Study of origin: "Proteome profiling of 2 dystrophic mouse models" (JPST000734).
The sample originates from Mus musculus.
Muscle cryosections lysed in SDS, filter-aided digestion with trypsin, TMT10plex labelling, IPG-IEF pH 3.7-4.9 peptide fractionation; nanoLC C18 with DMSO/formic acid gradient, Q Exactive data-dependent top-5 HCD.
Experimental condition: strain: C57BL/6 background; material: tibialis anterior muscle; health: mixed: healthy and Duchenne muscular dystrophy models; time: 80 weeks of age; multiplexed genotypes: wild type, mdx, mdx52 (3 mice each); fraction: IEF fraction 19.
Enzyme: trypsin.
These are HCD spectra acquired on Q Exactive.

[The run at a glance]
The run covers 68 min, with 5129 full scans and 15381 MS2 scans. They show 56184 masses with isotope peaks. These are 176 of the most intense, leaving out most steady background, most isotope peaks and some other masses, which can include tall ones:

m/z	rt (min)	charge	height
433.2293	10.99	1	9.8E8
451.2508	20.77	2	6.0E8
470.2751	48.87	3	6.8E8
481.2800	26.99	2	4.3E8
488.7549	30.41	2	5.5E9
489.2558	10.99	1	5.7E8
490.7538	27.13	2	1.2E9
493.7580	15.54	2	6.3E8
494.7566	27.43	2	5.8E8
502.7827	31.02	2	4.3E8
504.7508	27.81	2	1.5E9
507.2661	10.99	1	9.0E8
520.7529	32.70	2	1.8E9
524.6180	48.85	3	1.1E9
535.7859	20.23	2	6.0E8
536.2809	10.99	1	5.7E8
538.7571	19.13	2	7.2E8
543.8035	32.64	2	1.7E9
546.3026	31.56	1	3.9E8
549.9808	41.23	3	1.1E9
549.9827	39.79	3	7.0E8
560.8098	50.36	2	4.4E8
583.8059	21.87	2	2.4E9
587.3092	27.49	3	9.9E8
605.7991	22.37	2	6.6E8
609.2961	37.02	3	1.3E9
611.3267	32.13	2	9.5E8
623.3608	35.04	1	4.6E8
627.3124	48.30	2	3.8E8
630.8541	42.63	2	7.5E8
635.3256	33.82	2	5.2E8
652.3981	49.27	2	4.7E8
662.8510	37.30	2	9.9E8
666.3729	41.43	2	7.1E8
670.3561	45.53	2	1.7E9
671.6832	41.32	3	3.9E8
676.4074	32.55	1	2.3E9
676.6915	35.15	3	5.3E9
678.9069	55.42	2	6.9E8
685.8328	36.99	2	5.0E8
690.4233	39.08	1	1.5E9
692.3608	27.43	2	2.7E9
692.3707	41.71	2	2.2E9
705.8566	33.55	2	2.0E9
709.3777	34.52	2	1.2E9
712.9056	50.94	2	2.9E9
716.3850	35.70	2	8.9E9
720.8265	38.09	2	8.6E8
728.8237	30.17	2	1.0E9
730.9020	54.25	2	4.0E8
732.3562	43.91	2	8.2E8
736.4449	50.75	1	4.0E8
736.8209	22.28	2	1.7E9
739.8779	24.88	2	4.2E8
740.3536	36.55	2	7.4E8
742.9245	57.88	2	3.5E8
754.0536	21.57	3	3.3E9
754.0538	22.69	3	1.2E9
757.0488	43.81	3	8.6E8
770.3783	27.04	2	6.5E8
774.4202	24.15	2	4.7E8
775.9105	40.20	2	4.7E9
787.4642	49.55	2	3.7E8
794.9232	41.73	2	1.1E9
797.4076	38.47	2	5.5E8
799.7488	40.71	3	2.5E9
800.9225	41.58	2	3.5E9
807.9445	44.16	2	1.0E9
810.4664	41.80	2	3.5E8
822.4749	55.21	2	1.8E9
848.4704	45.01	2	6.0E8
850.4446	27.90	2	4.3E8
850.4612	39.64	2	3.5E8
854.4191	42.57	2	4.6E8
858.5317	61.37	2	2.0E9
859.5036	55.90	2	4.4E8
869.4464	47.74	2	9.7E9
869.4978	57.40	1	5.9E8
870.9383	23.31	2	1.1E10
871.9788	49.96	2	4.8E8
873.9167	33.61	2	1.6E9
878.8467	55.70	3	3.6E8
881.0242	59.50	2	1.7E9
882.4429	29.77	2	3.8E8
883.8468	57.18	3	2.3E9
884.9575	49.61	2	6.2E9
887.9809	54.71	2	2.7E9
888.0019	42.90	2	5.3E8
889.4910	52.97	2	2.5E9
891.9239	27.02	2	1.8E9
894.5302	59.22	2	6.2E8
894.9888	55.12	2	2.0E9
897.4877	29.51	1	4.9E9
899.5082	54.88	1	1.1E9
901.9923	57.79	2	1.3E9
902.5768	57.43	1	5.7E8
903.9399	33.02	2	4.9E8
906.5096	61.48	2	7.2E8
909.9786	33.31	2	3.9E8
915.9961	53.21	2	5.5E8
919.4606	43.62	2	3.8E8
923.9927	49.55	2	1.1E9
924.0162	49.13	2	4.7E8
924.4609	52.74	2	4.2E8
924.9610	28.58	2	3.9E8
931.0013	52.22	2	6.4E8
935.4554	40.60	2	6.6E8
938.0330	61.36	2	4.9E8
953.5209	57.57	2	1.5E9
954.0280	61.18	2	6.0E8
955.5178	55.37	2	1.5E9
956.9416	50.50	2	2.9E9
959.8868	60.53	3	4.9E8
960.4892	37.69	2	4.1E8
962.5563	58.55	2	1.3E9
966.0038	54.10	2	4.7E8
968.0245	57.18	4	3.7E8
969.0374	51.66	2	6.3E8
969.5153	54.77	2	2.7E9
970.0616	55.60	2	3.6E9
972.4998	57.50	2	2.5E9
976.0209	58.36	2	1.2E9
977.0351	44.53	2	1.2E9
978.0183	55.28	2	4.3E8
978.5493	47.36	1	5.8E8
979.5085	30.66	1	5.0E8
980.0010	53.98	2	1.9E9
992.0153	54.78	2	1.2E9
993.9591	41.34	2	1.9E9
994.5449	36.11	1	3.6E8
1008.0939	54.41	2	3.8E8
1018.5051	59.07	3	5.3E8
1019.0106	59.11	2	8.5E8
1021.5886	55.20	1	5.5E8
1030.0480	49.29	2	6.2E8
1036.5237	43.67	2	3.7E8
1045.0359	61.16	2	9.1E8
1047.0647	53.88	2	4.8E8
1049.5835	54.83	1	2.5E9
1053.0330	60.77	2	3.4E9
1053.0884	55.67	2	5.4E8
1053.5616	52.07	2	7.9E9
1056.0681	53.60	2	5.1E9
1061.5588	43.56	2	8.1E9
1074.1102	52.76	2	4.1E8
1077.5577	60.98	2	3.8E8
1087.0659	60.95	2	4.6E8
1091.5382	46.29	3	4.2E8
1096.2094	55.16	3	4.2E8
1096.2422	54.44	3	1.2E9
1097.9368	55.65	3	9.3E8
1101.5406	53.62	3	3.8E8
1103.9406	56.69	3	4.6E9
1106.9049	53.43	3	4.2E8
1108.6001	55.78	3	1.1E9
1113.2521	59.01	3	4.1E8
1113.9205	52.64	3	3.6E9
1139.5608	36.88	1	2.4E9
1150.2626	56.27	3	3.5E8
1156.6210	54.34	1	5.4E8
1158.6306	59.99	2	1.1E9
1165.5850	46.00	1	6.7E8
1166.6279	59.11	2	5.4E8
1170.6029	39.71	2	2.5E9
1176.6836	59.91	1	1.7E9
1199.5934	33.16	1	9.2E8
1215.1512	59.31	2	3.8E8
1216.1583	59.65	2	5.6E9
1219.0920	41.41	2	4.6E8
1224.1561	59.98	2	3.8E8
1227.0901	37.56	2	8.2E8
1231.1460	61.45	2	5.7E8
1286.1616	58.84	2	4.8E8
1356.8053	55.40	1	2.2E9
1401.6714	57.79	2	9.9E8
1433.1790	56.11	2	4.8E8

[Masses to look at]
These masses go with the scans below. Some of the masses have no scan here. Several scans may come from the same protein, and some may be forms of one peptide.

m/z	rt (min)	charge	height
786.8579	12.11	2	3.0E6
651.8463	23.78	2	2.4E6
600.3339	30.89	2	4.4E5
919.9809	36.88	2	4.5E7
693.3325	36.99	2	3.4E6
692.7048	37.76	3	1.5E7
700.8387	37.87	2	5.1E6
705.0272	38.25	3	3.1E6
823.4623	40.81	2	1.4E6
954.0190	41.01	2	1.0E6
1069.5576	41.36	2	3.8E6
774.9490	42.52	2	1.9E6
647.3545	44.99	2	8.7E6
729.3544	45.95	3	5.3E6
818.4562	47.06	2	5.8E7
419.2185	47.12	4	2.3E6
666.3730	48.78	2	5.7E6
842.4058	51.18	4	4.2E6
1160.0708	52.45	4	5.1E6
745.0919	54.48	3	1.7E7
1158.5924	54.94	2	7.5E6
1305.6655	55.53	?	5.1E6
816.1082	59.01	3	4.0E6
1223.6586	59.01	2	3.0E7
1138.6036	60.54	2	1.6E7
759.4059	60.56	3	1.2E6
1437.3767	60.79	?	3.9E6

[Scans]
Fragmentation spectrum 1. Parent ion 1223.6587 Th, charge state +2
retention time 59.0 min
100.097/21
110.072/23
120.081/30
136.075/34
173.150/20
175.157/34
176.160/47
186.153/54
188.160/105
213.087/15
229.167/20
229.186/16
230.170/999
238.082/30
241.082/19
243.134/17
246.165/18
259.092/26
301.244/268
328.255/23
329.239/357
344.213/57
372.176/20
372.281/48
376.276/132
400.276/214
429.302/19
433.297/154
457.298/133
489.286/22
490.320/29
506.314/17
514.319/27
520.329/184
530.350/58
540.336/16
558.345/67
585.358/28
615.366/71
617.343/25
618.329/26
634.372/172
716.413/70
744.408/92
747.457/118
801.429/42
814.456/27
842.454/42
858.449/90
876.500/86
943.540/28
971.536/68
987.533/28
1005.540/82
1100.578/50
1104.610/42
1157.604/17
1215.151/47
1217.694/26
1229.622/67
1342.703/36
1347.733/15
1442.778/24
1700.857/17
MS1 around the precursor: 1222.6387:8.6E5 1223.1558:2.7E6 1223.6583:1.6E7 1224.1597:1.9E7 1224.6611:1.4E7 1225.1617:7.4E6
Sequence: [TMT6plex]-VAGTGEGGLEELVEELNSGK[TMT6plex] (99%)
Protein: Drebrin-like protein (Dbnl, Q62418)
Fragment ions:
mz,ion
376.276,y1
433.297,y2
520.329,y3
634.372,y4
747.457,y5
876.500,y6
1005.540,y7
1104.610,y8
1217.694,y9
329.239,b1
400.276,b2
457.298,b3
558.345,b4
615.366,b5
744.408,b6
801.429,b7
858.449,b8
971.536,b9
1100.578,b10
1229.622,b11
1342.703,b12
617.343,y4-NH3
987.533,y7-H2O
540.336,b4-H2O
301.244,a1
372.281,a2
429.302,a3
530.350,a4
716.413,a6
943.540,a9
1215.151,precursor-NH3 2+
241.082,int EE-H2O
243.134,int LE
259.092,int EE
372.176,int LEE
230.170,cleaved tag

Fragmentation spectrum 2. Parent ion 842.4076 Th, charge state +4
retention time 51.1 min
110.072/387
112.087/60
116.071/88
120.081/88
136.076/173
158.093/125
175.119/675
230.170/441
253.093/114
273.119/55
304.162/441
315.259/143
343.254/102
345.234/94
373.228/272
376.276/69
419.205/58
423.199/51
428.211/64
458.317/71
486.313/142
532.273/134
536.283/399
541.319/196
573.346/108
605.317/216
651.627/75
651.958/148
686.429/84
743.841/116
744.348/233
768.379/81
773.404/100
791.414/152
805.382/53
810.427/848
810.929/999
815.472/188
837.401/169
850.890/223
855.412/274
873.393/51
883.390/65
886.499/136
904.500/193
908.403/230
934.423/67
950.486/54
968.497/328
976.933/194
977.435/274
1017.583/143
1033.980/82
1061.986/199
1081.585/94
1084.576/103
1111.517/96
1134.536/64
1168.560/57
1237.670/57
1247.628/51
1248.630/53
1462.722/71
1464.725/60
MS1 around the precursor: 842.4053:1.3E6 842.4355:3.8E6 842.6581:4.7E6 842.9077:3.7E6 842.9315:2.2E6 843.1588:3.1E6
Sequence: [TMT6plex]-IM[Oxidation]DYSLLVGIHDVDRAEQEEM[Oxidation]EVEER (90%)
Protein: Phosphatidylinositol 5-phosphate 4-kinase type-2 beta (Pip4k2b, Q80XI4)
Fragment ions:
mz,ion
175.119,y1
304.162,y2
532.273,y4
343.254,b1
605.317,b3
768.379,b4
855.412,b5
968.497,b6
1081.585,b7
1237.670,b9
158.093,y1-NH3
744.348,y6-CH4SO
873.393,y7-CH4SO
541.319,b3-CH4SO
791.414,b5-CH4SO
837.401,b5-H2O
904.500,b6-CH4SO
950.486,b6-H2O
1017.583,b7-CH4SO
315.259,a1
423.199,int GIHD
110.072,imm H
112.087,imm R-NH3
136.076,imm Y
230.170,cleaved tag

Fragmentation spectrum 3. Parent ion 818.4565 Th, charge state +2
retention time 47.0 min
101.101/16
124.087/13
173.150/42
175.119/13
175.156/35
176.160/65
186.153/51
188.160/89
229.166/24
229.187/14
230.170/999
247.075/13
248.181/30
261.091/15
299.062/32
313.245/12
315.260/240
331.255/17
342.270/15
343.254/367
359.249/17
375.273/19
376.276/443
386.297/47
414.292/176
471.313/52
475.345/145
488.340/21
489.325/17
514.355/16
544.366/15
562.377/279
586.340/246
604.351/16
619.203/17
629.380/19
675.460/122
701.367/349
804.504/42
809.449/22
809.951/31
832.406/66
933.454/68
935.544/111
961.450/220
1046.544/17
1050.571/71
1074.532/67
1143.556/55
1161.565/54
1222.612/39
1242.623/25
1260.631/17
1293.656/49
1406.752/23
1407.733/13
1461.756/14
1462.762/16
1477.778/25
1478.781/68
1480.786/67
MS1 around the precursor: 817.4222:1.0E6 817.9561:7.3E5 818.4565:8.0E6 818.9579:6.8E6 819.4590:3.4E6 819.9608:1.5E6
Sequence: [TMT6plex]-LAGDDMEISVK[TMT6plex] (99%)
Protein: Calpain-1 catalytic subunit (Capn1, O35350)
Fragment ions:
mz,ion
376.276,y1
475.345,y2
562.377,y3
675.460,y4
804.504,y5
935.544,y6
1050.571,y7
1222.612,y9
1293.656,y10
343.254,b1
414.292,b2
471.313,b3
586.340,b4
701.367,b5
832.406,b6
961.450,b7
1074.532,b8
1161.565,b9
1260.631,b10
359.249,y1-NH3
544.366,y3-H2O
1143.556,b9-H2O
1242.623,b10-H2O
315.260,a1
386.297,a2
933.454,a7
1046.544,a8
809.449,precursor-H2O 2+
247.075,int DM
261.091,int ME
230.170,cleaved tag
809.951,precursor-H2O 2+ 13C

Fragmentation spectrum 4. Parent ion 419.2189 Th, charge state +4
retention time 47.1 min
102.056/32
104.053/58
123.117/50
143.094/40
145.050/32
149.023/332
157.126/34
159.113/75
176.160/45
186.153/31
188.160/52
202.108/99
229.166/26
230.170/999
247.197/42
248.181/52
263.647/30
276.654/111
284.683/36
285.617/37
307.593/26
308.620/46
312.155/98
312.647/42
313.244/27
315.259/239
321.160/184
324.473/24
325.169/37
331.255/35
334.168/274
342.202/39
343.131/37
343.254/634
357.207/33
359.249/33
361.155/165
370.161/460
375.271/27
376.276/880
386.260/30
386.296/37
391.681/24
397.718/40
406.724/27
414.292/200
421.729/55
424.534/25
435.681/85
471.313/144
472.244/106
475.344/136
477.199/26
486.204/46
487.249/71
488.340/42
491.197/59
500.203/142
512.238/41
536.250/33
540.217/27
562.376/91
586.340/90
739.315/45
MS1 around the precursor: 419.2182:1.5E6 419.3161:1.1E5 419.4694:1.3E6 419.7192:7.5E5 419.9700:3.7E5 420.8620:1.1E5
Sequence: no confident match

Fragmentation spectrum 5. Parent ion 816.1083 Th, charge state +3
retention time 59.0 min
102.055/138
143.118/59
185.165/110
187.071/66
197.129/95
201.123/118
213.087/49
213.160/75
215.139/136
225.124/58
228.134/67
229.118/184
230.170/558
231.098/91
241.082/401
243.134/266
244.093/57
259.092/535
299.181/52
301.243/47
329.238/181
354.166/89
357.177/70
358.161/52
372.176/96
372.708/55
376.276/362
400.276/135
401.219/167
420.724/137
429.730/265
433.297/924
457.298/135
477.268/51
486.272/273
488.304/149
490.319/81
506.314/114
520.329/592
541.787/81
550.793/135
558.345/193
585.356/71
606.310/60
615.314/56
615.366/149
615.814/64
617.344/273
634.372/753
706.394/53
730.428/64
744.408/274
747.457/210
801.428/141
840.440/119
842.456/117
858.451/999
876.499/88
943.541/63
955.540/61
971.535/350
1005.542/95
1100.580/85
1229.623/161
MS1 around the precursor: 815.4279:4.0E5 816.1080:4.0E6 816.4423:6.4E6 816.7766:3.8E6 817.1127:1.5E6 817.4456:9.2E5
Same neutral mass as scan 1, at another charge and at about the same time. Shared peaks include that scan's b11, y1, y2, y3, y4, y5, y6 and y7.
Sequence: [TMT6plex]-VAGTGEGGLEELVEELNSGK[TMT6plex] (99%)
Protein: Drebrin-like protein (Dbnl, Q62418)
Fragment ions:
mz,ion
376.276,y1
433.297,y2
520.329,y3
634.372,y4
747.457,y5
876.499,y6
1005.542,y7
329.238,b1
400.276,b2
457.298,b3
558.345,b4
615.366,b5
744.408,b6
801.428,b7
858.451,b8
971.535,b9
1100.580,b10
1229.623,b11
617.344,y4-NH3
730.428,y5-NH3
840.440,b8-H2O
301.243,a1
943.541,a9
185.165,int LV-CO
187.071,int GE
201.123,int VE-CO
213.160,int LV
215.139,int LE-CO
225.124,int LE-H2O
228.134,int LN
229.118,int VE
231.098,int EE-CO
241.082,int EE-H2O
243.134,int LE
244.093,int GEG
259.092,int EE
354.166,int LEE-H2O
357.177,int ELN
358.161,int VEE
372.176,int LEE
102.055,imm E
230.170,cleaved tag

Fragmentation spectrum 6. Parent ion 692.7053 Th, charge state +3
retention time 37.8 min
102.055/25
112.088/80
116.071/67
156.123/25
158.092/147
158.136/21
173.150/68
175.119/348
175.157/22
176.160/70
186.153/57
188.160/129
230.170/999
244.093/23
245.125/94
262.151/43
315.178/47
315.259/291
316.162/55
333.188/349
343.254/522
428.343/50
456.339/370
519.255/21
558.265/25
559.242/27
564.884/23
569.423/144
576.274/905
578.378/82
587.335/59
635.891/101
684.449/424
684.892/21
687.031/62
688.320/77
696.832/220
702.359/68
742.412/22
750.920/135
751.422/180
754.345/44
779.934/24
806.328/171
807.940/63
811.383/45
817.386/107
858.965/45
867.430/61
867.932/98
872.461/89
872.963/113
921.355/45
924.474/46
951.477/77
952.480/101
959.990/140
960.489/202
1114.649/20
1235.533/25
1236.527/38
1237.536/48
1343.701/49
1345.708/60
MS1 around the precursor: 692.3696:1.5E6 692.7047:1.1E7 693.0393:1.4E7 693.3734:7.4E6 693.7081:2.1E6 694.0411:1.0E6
Sequence: [TMT6plex]-LLLDNK[TMT6plex]DDN[Deamidated]GGEASR (99%)
Protein: E3 ubiquitin-protein ligase RNF123 (Rnf123, Q5XPI3)
Fragment ions:
mz,ion
175.119,y1
262.151,y2
333.188,y3
519.255,y5
576.274,y6
806.328,y8
921.355,y9
696.832,y11 2+
754.345,y12 2+
867.430,y14 2+
343.254,b1
456.339,b2
569.423,b3
684.449,b4
578.378,b6 2+
635.891,b7 2+
750.920,b9 2+
807.940,b11 2+
872.461,b12 2+
158.092,y1-NH3
245.125,y2-NH3
315.178,y3-H2O
316.162,y3-NH3
558.265,y6-H2O
559.242,y6-NH3
688.320,y11-NH3 2+
684.892,b8-NH3 2+
742.412,b9-NH3 2+
315.259,a1
428.343,a2
687.031,precursor-NH3 3+
244.093,int GGE
587.335,int DNK[TMT6plex]
702.359,int DNK[TMT6plex]D
102.055,imm E
112.088,imm R-NH3
230.170,cleaved tag
751.422,b9 2+ 13C
867.932,y14 2+ 13C
872.963,b12 2+ 13C

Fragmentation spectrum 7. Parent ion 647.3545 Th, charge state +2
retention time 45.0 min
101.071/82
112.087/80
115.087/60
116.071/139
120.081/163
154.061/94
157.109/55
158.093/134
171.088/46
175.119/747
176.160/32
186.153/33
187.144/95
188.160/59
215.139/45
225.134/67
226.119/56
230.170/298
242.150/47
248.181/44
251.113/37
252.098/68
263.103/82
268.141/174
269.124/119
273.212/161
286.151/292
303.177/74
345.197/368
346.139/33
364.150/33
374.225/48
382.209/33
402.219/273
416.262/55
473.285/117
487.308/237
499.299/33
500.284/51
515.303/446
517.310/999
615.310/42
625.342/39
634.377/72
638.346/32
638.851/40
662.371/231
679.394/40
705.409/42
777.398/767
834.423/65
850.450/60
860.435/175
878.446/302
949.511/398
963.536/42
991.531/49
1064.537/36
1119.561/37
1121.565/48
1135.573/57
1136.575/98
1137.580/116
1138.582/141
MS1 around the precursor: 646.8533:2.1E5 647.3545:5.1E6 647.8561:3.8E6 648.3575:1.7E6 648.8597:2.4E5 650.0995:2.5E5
Sequence: [TMT6plex]-DGLFDTIQR (99%)
Protein: Ubiquitin carboxyl-terminal hydrolase 9X (Usp9x, P70398)
Fragment ions:
mz,ion
175.119,y1
303.177,y2
416.262,y3
517.310,y4
949.511,y8
345.197,b1
402.219,b2
515.303,b3
662.371,b4
777.398,b5
878.446,b6
991.531,b7
157.109,y1-H2O
158.093,y1-NH3
286.151,y2-NH3
499.299,y4-H2O
500.284,y4-NH3
615.310,y5-NH3
860.435,b6-H2O
374.225,a2
487.308,a3
634.377,a4
850.450,a6
963.536,a7
638.346,precursor-H2O 2+
187.144,int TI-CO
215.139,int TI
242.150,int IQ
263.103,int FD
346.139,int FDT-H2O
364.150,int FDT
101.071,imm Q
112.087,imm R-NH3
120.081,imm F
230.170,cleaved tag
638.851,precursor-H2O 2+ 13C

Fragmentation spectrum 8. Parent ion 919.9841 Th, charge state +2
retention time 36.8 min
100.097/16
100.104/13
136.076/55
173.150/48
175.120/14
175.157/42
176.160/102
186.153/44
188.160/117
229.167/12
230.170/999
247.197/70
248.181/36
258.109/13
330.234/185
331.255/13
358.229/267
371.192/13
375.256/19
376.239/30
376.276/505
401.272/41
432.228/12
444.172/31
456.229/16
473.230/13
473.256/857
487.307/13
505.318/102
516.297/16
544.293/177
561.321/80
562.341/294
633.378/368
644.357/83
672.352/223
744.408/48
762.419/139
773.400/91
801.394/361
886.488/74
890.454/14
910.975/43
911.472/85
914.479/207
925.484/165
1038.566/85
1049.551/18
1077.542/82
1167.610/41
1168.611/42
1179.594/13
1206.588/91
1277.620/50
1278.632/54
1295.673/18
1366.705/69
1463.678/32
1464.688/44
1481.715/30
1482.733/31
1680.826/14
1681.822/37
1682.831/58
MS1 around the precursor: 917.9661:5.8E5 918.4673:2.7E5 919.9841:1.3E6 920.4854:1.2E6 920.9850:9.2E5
Sequence: [TMT6plex]-QDAQELYEAGEK[TMT6plex] (99%)
Protein: Annexin A4 (Anxa4, P97429)
Fragment ions:
mz,ion
376.276,y1
505.318,y2
562.341,y3
633.378,y4
762.419,y5
925.484,y6
1038.566,y7
1167.610,y8
1295.673,y9
1366.705,y10
358.229,b1
473.256,b2
544.293,b3
672.352,b4
801.394,b5
914.479,b6
1077.542,b7
1206.588,b8
1277.620,b9
1463.678,b11
487.307,y2-H2O
744.408,y5-H2O
1278.632,y9-NH3
456.229,b2-NH3
330.234,a1
516.297,a3
644.357,a4
773.400,a5
886.488,a6
1049.551,a7
910.975,precursor-H2O 2+
911.472,precursor-NH3 2+
258.109,int QE
371.192,int QEL
444.172,int DAQE
136.076,imm Y
230.170,cleaved tag
1168.611,y8 13C
1464.688,b11 13C

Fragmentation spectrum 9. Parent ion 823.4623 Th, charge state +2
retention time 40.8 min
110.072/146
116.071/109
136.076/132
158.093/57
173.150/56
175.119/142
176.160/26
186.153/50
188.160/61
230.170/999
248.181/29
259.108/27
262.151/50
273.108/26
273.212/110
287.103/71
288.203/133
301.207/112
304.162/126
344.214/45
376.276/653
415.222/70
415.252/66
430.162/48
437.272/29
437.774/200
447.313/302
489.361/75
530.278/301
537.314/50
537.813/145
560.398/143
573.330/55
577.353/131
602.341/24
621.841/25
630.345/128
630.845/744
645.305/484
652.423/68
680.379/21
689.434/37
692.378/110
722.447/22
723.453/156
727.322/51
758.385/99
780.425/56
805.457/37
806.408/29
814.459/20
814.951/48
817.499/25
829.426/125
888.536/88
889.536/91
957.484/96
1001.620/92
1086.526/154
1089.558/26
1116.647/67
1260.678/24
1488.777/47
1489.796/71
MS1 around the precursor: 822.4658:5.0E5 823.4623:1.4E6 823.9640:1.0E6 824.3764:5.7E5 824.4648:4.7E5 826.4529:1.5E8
Sequence: [TMT6plex]-ANDDIAQEIAK[TMT6plex] (99%)
Protein: Protein O-glucosyltransferase 1 (Poglut1, Q8BYB9)
Fragment ions:
mz,ion
376.276,y1
447.313,y2
560.398,y3
689.434,y4
817.499,y5
888.536,y6
1001.620,y7
1116.647,y8
301.207,b1
415.252,b2
530.278,b3
645.305,b4
758.385,b5
829.426,b6
957.484,b7
1086.526,b8
273.212,a1
814.459,precursor-H2O 2+
814.951,precursor-NH3 2+
230.170,cleaved tag
889.536,y6 13C

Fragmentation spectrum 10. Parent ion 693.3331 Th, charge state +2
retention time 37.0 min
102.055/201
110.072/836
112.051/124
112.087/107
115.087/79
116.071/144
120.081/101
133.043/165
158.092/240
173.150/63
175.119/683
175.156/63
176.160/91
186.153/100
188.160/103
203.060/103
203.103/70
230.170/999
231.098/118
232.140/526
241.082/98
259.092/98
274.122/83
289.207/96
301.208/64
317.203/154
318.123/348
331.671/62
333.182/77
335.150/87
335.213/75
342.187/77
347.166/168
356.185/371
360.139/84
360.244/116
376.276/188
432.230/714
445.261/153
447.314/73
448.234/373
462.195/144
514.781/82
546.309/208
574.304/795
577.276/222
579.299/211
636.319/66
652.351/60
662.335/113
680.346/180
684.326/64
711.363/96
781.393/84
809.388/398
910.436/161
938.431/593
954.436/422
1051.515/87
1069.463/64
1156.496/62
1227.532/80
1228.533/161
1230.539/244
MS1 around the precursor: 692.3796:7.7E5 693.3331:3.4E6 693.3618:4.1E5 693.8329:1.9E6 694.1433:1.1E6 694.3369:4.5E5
Sequence: [TMT6plex]-SDFTEEIC[Carbamidomethyl]R (99%)
Protein: Isocitrate dehydrogenase [NAD] subunit alpha, mitochondrial (Idh3a, Q9D6R2)
Fragment ions:
mz,ion
175.119,y1
335.150,y2
448.234,y3
577.276,y4
954.436,y7
1069.463,y8
317.203,b1
432.230,b2
579.299,b3
680.346,b4
809.388,b5
938.431,b6
1051.515,b7
158.092,y1-NH3
318.123,y2-NH3
662.335,b4-H2O
289.207,a1
652.351,a4
781.393,a5
910.436,a6
684.326,precursor-H2O 2+
360.139,int TEE
102.055,imm E
112.087,imm R-NH3
120.081,imm F
133.043,imm C(cam)
230.170,cleaved tag

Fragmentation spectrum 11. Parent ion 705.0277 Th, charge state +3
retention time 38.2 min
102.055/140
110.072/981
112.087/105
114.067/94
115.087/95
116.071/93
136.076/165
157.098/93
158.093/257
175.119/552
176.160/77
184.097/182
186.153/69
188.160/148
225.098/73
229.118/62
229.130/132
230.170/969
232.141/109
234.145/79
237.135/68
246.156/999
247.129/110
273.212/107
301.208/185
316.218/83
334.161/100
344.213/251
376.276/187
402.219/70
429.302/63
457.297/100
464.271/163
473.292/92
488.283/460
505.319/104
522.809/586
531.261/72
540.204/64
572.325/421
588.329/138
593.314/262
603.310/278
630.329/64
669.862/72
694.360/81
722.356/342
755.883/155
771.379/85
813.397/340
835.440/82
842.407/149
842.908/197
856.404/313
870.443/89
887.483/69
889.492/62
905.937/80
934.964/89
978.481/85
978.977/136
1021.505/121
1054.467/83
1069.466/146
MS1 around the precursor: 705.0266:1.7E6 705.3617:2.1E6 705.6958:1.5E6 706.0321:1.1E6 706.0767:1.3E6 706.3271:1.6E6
Sequence: [TMT6plex]-NLDK[TMT6plex]DMYGDDLEAR (99%)
Protein: SNW domain-containing protein 1 (Snw1, Q9CSN1)
Fragment ions:
mz,ion
175.119,y1
246.156,y2
488.283,y4
603.310,y5
1069.466,y9
771.379,y11 2+
344.213,b1
457.297,b2
572.325,b3
522.809,b5 2+
588.329,b6 2+
669.862,b7 2+
755.883,b9 2+
813.397,b10 2+
158.093,y1-NH3
229.130,y2-NH3
316.218,a1
429.302,a2
229.118,int LD
473.292,int DK[TMT6plex]
102.055,imm E
112.087,imm R-NH3
136.076,imm Y
230.170,cleaved tag

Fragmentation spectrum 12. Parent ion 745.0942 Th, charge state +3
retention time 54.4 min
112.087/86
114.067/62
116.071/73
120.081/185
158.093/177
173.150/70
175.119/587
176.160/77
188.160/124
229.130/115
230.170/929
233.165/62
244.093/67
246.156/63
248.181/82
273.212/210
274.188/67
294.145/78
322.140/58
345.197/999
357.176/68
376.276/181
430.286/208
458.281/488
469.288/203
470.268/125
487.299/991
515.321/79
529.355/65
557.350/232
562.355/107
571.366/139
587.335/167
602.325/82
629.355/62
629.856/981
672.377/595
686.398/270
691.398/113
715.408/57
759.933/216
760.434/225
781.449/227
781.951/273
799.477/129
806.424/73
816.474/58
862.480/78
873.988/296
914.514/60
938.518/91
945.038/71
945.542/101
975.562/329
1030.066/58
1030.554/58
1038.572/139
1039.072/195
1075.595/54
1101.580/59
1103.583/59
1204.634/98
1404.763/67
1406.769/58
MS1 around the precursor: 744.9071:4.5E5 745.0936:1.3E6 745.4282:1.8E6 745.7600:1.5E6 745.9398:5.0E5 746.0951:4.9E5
Sequence: [TMT6plex]-DLVDK[TMT6plex]GGDIFLDQLAR (99%)
Protein: E3 ubiquitin-protein ligase HECTD1 (Hectd1, Q69ZR2)
Fragment ions:
mz,ion
175.119,y1
246.156,y2
487.299,y4
602.325,y5
715.408,y6
862.480,y7
975.562,y8
1204.634,y11
781.449,y12 2+
945.038,y15 2+
345.197,b1
458.281,b2
557.350,b3
672.377,b4
515.321,b5 2+
629.856,b8 2+
686.398,b9 2+
759.933,b10 2+
816.474,b11 2+
873.988,b12 2+
158.093,y1-NH3
229.130,y2-NH3
469.288,y4-H2O
470.268,y4-NH3
430.286,a2
529.355,a3
244.093,int DQ
357.176,int LDQ
587.335,int DK[TMT6plex]GG
112.087,imm R-NH3
120.081,imm F
230.170,cleaved tag
760.434,b10 2+ 13C
781.951,y12 2+ 13C
945.542,y15 2+ 13C

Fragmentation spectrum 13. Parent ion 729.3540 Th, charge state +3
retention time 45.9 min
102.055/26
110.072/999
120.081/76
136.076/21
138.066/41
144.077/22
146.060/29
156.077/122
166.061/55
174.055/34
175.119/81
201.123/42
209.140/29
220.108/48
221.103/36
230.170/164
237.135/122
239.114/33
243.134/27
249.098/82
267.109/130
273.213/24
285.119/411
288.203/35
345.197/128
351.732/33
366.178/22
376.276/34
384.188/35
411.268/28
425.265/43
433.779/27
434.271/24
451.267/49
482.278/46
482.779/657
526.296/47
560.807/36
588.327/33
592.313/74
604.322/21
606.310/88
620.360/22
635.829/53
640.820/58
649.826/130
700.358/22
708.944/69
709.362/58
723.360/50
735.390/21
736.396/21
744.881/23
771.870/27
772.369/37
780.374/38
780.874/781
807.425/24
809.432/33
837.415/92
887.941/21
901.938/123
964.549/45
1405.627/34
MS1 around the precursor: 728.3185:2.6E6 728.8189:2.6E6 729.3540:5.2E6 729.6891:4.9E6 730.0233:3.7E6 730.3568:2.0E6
Sequence: [TMT6plex]-DK[TMT6plex]FDSC[Carbamidomethyl]SFDLEVHE (99%)
Protein: Myosin-binding protein C, slow-type (Mybpc1, A0A571BEN1)
Fragment ions:
mz,ion
285.119,y2
384.188,y3
345.197,b1
351.732,b2 2+
425.265,b3 2+
964.549,b4
482.779,b4 2+
526.296,b5 2+
606.310,b6 2+
649.826,b7 2+
723.360,b8 2+
780.874,b9 2+
837.415,b10 2+
901.938,b11 2+
267.109,y2-H2O
366.178,y3-H2O
640.820,b7-H2O 2+
771.870,b9-H2O 2+
209.140,int VH-CO
237.135,int VH
243.134,int LE
620.360,int K[TMT6plex]FD
102.055,imm E
110.072,imm H
120.081,imm F
230.170,cleaved tag
772.369,b9-H2O 2+ 13C

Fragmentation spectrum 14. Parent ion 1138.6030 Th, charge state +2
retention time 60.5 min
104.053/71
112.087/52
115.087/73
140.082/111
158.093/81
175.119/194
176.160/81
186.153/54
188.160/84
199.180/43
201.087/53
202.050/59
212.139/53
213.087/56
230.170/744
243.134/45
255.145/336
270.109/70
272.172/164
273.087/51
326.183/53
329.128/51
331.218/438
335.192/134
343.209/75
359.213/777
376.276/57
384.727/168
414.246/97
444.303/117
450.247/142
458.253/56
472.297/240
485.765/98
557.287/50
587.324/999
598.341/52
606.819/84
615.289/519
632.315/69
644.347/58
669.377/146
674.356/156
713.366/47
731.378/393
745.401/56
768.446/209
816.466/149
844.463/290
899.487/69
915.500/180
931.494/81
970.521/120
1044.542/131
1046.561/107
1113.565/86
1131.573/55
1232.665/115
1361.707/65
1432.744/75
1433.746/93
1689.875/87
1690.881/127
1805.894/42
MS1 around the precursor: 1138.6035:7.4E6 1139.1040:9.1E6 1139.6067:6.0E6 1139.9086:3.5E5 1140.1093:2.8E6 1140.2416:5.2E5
Sequence: [TMT6plex]-ELDSGLAESVSTLIW[Dioxidation]AAPR (90%)
Protein: IST1 homolog (Ist1, Q9CX00)
Fragment ions:
mz,ion
175.119,y1
272.172,y2
343.209,y3
414.246,y4
632.315,y5
745.401,y6
1046.561,y9
1232.665,y11
1361.707,y12
1432.744,y13
1689.875,y16
359.213,b1
472.297,b2
587.324,b3
674.356,b4
731.378,b5
844.463,b6
915.500,b7
1044.542,b8
1131.573,b9
158.093,y1-NH3
255.145,y2-NH3
326.183,y3-NH3
615.289,y5-NH3
713.366,b5-H2O
1113.565,b9-H2O
331.218,a1
444.303,a2
816.466,a6
201.087,int AE
112.087,imm R-NH3
230.170,cleaved tag
1433.746,y13 13C
1690.881,y16 13C

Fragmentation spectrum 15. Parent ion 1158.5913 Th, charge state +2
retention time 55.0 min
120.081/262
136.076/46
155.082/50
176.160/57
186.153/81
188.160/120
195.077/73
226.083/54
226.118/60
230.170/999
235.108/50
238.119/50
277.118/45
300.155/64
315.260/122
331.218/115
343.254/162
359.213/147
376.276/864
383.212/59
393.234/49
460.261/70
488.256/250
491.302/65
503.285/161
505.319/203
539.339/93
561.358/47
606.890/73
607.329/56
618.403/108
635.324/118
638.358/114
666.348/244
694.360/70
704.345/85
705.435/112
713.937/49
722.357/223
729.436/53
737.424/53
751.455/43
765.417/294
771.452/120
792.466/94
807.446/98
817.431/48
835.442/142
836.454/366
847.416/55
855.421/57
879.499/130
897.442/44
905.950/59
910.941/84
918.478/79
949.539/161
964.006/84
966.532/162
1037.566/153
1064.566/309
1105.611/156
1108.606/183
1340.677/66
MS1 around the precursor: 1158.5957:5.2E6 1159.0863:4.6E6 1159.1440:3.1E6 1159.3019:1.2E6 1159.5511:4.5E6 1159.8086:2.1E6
Sequence: [TMT6plex]-EEFSIM[Oxidation]QTPAGELFDK[TMT6plex] (99%)
Protein: Stalled ribosome sensor GCN1 (Gcn1, E9PVA8)
Fragment ions:
mz,ion
376.276,y1
491.302,y2
751.455,y4
1105.611,y8
359.213,b1
488.256,b2
635.324,b3
722.357,b4
835.442,b5
704.345,b4-H2O
817.431,b5-H2O
918.478,b6-CH4SO
331.218,a1
460.261,a2
607.329,a3
694.360,a4
807.446,a5
226.118,int PAG
300.155,int GEL
120.081,imm F
230.170,cleaved tag

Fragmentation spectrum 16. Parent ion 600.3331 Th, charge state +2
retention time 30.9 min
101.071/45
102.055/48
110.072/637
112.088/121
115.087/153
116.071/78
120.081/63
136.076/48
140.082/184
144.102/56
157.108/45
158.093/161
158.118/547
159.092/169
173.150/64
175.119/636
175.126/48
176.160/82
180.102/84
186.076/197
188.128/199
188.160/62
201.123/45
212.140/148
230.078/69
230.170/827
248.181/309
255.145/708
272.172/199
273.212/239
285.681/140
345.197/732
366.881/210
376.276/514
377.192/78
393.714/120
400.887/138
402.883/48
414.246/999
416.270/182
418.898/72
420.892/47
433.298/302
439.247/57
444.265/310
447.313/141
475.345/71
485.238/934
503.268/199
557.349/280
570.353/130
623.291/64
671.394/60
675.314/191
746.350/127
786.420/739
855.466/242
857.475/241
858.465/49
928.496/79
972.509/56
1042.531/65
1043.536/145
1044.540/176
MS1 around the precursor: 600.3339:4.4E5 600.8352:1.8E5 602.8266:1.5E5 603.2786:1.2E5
Sequence: [TMT6plex]-DVLNDAAPR (99%)
Protein: Glutamine--tRNA ligase (Qars1, Q8BML9)
Fragment ions:
mz,ion
175.119,y1
272.172,y2
414.246,y4
855.466,y8
345.197,b1
444.265,b2
557.349,b3
671.394,b4
786.420,b5
928.496,b7
157.108,y1-H2O
158.093,y1-NH3
255.145,y2-NH3
416.270,a2
112.088,imm R-NH3
230.170,cleaved tag

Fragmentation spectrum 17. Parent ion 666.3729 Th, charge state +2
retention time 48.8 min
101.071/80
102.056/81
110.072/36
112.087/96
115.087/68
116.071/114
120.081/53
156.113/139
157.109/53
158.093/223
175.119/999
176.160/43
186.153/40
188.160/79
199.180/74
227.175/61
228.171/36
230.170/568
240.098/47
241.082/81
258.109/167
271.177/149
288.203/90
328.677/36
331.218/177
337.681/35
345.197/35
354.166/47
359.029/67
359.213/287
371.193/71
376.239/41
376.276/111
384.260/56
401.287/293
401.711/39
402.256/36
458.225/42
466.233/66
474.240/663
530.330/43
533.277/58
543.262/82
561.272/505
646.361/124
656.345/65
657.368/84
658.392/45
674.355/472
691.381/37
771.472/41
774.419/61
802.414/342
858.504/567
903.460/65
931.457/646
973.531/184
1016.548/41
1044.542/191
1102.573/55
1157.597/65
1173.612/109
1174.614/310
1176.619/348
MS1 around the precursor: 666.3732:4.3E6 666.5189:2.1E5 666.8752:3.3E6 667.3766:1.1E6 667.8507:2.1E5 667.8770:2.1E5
Sequence: [TMT6plex]-EDSIQELLR (99%)
Protein: Inhibitor of carbonic anhydrase (Inhca, Q9DBD0)
Fragment ions:
mz,ion
175.119,y1
288.203,y2
401.287,y3
530.330,y4
658.392,y5
771.472,y6
858.504,y7
973.531,y8
359.213,b1
474.240,b2
561.272,b3
674.355,b4
802.414,b5
931.457,b6
1044.542,b7
157.109,y1-H2O
158.093,y1-NH3
271.177,y2-NH3
384.260,y3-NH3
543.262,b3-H2O
656.345,b4-H2O
331.218,a1
533.277,a3
646.361,a4
774.419,a5
903.460,a6
1016.548,a7
657.368,precursor-H2O 2+
199.180,int LL-CO
227.175,int LL
240.098,int QE-H2O
258.109,int QE
371.193,int IQE
458.225,int SIQE
101.071,imm Q
102.056,imm E
112.087,imm R-NH3
230.170,cleaved tag

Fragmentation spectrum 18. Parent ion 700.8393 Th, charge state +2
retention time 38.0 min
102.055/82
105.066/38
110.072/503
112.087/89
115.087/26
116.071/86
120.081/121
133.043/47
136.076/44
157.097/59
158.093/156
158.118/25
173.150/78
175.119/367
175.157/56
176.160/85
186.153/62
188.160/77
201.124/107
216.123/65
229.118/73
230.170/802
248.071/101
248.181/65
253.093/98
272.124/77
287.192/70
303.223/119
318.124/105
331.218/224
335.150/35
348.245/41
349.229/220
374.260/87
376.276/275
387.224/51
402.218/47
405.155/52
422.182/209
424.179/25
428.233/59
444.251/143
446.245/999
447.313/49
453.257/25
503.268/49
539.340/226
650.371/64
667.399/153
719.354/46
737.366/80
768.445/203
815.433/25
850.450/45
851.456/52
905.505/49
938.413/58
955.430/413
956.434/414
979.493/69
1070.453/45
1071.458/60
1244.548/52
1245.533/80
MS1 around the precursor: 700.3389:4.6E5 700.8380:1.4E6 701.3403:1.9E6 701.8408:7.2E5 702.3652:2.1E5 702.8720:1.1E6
Sequence: [TMT6plex]-TN[Deamidated]GFSLESC[Carbamidomethyl]R (99%)
Protein: Calpain-1 catalytic subunit (Capn1, O35350)
Fragment ions:
mz,ion
175.119,y1
335.150,y2
422.182,y3
955.430,y8
1070.453,y9
331.218,b1
446.245,b2
503.268,b3
737.366,b5
850.450,b6
979.493,b7
158.093,y1-NH3
318.124,y2-NH3
405.155,y3-NH3
428.233,b2-H2O
719.354,b5-H2O
303.223,a1
102.055,imm E
112.087,imm R-NH3
120.081,imm F
133.043,imm C(cam)
230.170,cleaved tag
956.434,y8 13C
1071.458,y9 13C

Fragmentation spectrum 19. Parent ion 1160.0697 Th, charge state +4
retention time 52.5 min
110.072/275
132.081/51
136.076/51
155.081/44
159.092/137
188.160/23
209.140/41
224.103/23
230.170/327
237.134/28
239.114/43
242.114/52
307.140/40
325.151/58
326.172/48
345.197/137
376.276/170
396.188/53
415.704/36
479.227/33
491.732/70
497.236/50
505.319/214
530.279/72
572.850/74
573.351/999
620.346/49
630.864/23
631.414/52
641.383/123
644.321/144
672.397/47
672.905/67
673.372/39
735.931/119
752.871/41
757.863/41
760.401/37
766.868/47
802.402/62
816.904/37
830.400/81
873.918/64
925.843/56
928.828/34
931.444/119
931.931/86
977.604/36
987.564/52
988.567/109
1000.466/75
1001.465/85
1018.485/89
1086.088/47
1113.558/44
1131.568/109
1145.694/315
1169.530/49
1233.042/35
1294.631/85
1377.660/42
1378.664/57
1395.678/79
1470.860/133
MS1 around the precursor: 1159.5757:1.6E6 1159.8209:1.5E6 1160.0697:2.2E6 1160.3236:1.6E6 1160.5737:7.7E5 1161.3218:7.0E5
Sequence: [TMT6plex]-DGQNWTSLYTHVDDC[Carbamidomethyl]SLNEPGSTATWPLDPAK[TMT6plex]DEK[TMT6plex] at M+2 (85%) / [TMT6plex]-DGQNWTSLYTHVDDC[Carbamidomethyl]SLN[Deamidated]EPGSTATWPLDPAK[TMT6plex]DEK[TMT6plex] at M+1 (10%)
The extra dalton could be deamidation or an isotope peak.
Protein: E3 ubiquitin-protein ligase HECTD1 (Hectd1, Q69ZR2)
Fragment ions (best match):
mz,ion
376.276,y1
505.319,y2
620.346,y3
977.604,y4
1145.694,y6
573.351,y6 2+
630.864,y7 2+
1470.860,y9
735.931,y9 2+
1086.088,y16 2+
345.197,b1
530.279,b3
644.321,b4
830.400,b5
931.444,b6
1018.485,b7
1131.568,b8
1294.631,b9
1395.678,b10
766.868,b11 2+
873.918,b13 2+
1233.042,b19 2+
1377.660,b33 3+
1000.466,b7-H2O
1113.558,b8-H2O
757.863,b11-H2O 2+
802.402,a5
155.081,int PG
209.140,int HV-CO
224.103,int PGS-H2O
237.134,int HV
239.114,int TH
242.114,int PGS
326.172,int PLD
641.383,int DPAK[TMT6plex]
673.372,int AK[TMT6plex]DE
110.072,imm H
136.076,imm Y
159.092,imm W
230.170,cleaved tag
1001.465,b7-H2O 13C

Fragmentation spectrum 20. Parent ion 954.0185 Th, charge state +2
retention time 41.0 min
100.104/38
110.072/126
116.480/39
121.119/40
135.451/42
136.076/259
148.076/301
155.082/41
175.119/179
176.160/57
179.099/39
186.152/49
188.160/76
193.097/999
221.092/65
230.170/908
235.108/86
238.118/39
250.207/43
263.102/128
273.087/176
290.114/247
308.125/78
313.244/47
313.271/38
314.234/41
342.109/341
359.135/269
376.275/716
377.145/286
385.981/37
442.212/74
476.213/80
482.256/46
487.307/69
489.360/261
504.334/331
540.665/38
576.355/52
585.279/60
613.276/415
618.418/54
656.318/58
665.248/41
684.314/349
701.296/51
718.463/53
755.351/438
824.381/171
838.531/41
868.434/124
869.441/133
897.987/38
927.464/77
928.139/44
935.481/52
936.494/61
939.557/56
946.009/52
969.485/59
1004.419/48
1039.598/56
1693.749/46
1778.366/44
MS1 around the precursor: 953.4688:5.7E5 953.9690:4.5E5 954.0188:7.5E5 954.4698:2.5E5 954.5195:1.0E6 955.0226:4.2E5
Sequence: [TMT6plex]-D[Dehydrated]DGNAAITGYTIQK[TMT6plex] (45%) / [TMT6plex]-DD[Dehydrated]GNAAITGYTIQK[TMT6plex] (45%)
The site of the modification is ambiguous.
Protein: Myosin-binding protein C, slow-type (Mybpc1, A0A571BEN1)
Fragment ions (best match):
mz,ion
376.275,y1
504.334,y2
718.463,y4
1039.598,y7
442.212,b2
613.276,b4
684.314,b5
755.351,b6
868.434,b7
969.485,b8
487.307,y2-NH3
585.279,a4
656.318,a5
136.076,imm Y
230.170,cleaved tag
869.441,b7 13C

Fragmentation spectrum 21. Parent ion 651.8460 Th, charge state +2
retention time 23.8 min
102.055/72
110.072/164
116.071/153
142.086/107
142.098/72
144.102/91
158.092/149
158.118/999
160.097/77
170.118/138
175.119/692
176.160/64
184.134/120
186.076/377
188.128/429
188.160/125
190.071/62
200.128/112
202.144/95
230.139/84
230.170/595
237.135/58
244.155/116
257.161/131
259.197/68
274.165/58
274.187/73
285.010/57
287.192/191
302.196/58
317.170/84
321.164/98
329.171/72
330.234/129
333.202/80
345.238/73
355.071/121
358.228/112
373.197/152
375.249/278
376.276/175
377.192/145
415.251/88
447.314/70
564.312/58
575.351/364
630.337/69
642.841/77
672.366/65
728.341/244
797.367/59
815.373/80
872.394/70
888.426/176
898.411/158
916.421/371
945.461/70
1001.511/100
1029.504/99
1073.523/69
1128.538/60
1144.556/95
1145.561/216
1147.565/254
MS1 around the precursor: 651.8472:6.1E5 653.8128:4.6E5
Sequence: [TMT6plex]-GAGTDD[Dehydrated]STLVR (70%) / [TMT6plex]-GAGTD[Dehydrated]DSTLVR (15%) / other (15%)
The site of the modification is ambiguous.
Protein: Annexin A7 (Anxa7, Q07076)
Fragment ions (best match):
mz,ion
175.119,y1
274.187,y2
575.351,y5
672.366,y6
945.461,y9
287.192,b1
358.228,b2
415.251,b3
728.341,b6
815.373,b7
916.421,b8
1029.504,b9
158.092,y1-NH3
257.161,y2-NH3
797.367,b7-H2O
898.411,b8-H2O
259.197,a1
330.234,a2
888.426,a8
1001.511,a9
642.841,precursor-H2O 2+
230.170,cleaved tag

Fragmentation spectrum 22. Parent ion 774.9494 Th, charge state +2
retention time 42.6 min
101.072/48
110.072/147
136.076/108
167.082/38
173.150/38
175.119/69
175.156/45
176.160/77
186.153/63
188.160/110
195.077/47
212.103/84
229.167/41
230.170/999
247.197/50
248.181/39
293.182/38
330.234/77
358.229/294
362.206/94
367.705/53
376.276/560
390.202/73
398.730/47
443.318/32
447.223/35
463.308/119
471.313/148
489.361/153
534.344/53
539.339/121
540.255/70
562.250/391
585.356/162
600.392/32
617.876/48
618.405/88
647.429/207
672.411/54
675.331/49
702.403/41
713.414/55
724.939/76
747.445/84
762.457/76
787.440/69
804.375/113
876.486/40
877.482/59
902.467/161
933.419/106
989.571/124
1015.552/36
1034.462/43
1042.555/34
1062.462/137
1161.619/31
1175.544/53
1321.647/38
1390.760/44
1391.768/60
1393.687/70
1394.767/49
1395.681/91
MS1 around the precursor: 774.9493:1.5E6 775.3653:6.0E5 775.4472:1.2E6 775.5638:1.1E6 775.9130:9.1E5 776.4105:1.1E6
Sequence: [TMT6plex]-TLK[Succinyl]DDLASK[TMT6plex] (85%) / other (15%)
Protein: E3 ubiquitin-protein ligase RNF123 (Rnf123, Q5XPI3)
Fragment ions:
mz,ion
376.276,y1
463.308,y2
534.344,y3
647.429,y4
762.457,y5
877.482,y6
672.411,b3
787.440,b4
902.467,b5
1015.552,b6
230.170,cleaved tag

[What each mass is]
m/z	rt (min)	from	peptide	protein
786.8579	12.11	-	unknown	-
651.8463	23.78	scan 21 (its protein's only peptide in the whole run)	[TMT6plex]-GAGTDD[Dehydrated]STLVR (site uncertain)	Anxa7 (rests on one peptide)
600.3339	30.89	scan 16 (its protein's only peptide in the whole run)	[TMT6plex]-DVLNDAAPR	Qars1 (rests on one peptide)
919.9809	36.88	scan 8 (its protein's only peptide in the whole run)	[TMT6plex]-QDAQELYEAGEK[TMT6plex]	Anxa4 (rests on one peptide)
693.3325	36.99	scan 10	[TMT6plex]-SDFTEEIC[Carbamidomethyl]R	Idh3a
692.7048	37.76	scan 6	[TMT6plex]-LLLDNK[TMT6plex]DDN[Deamidated]GGEASR	Rnf123
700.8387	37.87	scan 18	[TMT6plex]-TN[Deamidated]GFSLESC[Carbamidomethyl]R	Capn1
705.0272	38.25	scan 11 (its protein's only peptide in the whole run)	[TMT6plex]-NLDK[TMT6plex]DMYGDDLEAR	Snw1 (rests on one peptide)
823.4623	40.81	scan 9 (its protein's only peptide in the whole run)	[TMT6plex]-ANDDIAQEIAK[TMT6plex]	Poglut1 (rests on one peptide)
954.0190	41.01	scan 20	[TMT6plex]-D[Dehydrated]DGNAAITGYTIQK[TMT6plex] (site uncertain)	Mybpc1
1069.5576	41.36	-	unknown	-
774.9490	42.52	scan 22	[TMT6plex]-TLK[Succinyl]DDLASK[TMT6plex]	Rnf123
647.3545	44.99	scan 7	[TMT6plex]-DGLFDTIQR	Usp9x
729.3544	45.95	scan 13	[TMT6plex]-DK[TMT6plex]FDSC[Carbamidomethyl]SFDLEVHE	Mybpc1
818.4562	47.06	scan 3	[TMT6plex]-LAGDDMEISVK[TMT6plex]	Capn1
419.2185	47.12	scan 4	unknown	-
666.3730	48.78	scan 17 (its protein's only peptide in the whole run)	[TMT6plex]-EDSIQELLR	Inhca (rests on one peptide)
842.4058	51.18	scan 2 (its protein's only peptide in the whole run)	[TMT6plex]-IM[Oxidation]DYSLLVGIHDVDRAEQEEM[Oxidation]EVEER	Pip4k2b (rests on one peptide)
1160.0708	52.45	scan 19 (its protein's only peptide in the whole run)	[TMT6plex]-DGQNWTSLYTHVDDC[Carbamidomethyl]SLNEPGSTATWPLDPAK[TMT6plex]DEK[TMT6plex] at M+2	Hectd1 (rests on one peptide)
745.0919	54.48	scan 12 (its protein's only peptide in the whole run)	[TMT6plex]-DLVDK[TMT6plex]GGDIFLDQLAR	Hectd1 (rests on one peptide)
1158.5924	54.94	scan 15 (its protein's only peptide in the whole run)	[TMT6plex]-EEFSIM[Oxidation]QTPAGELFDK[TMT6plex]	Gcn1 (rests on one peptide)
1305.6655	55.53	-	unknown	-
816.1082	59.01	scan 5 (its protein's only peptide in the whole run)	[TMT6plex]-VAGTGEGGLEELVEELNSGK[TMT6plex]	Dbnl (rests on one peptide)
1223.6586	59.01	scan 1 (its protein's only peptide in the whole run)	[TMT6plex]-VAGTGEGGLEELVEELNSGK[TMT6plex]	Dbnl (rests on one peptide)
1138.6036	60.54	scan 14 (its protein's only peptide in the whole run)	[TMT6plex]-ELDSGLAESVSTLIW[Dioxidation]AAPR	Ist1 (rests on one peptide)
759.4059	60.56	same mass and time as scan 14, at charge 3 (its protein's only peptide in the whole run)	[TMT6plex]-ELDSGLAESVSTLIW[Dioxidation]AAPR	Ist1 (rests on one peptide)
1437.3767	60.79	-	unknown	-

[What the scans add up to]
- Scans 3 and 18: 2 peptides of Calpain-1 catalytic subunit (Capn1, O35350). These scans cover residues 553-563 and 581-590 of its 713 residues.
- Scans 6 and 22: 2 peptides of E3 ubiquitin-protein ligase RNF123 (Rnf123, Q5XPI3). These scans cover residues 510-524 and 615-623 of its 1314 residues.
- Scans 12 and 19: 2 peptides of E3 ubiquitin-protein ligase HECTD1 (Hectd1, Q69ZR2). These scans cover residues 603-618 and 1178-1212 of its 2618 residues.
- Scans 13 and 20: 2 peptides of Myosin-binding protein C, slow-type (Mybpc1, A0A571BEN1). These scans cover residues 135-148 and 926-939 of its 1139 residues.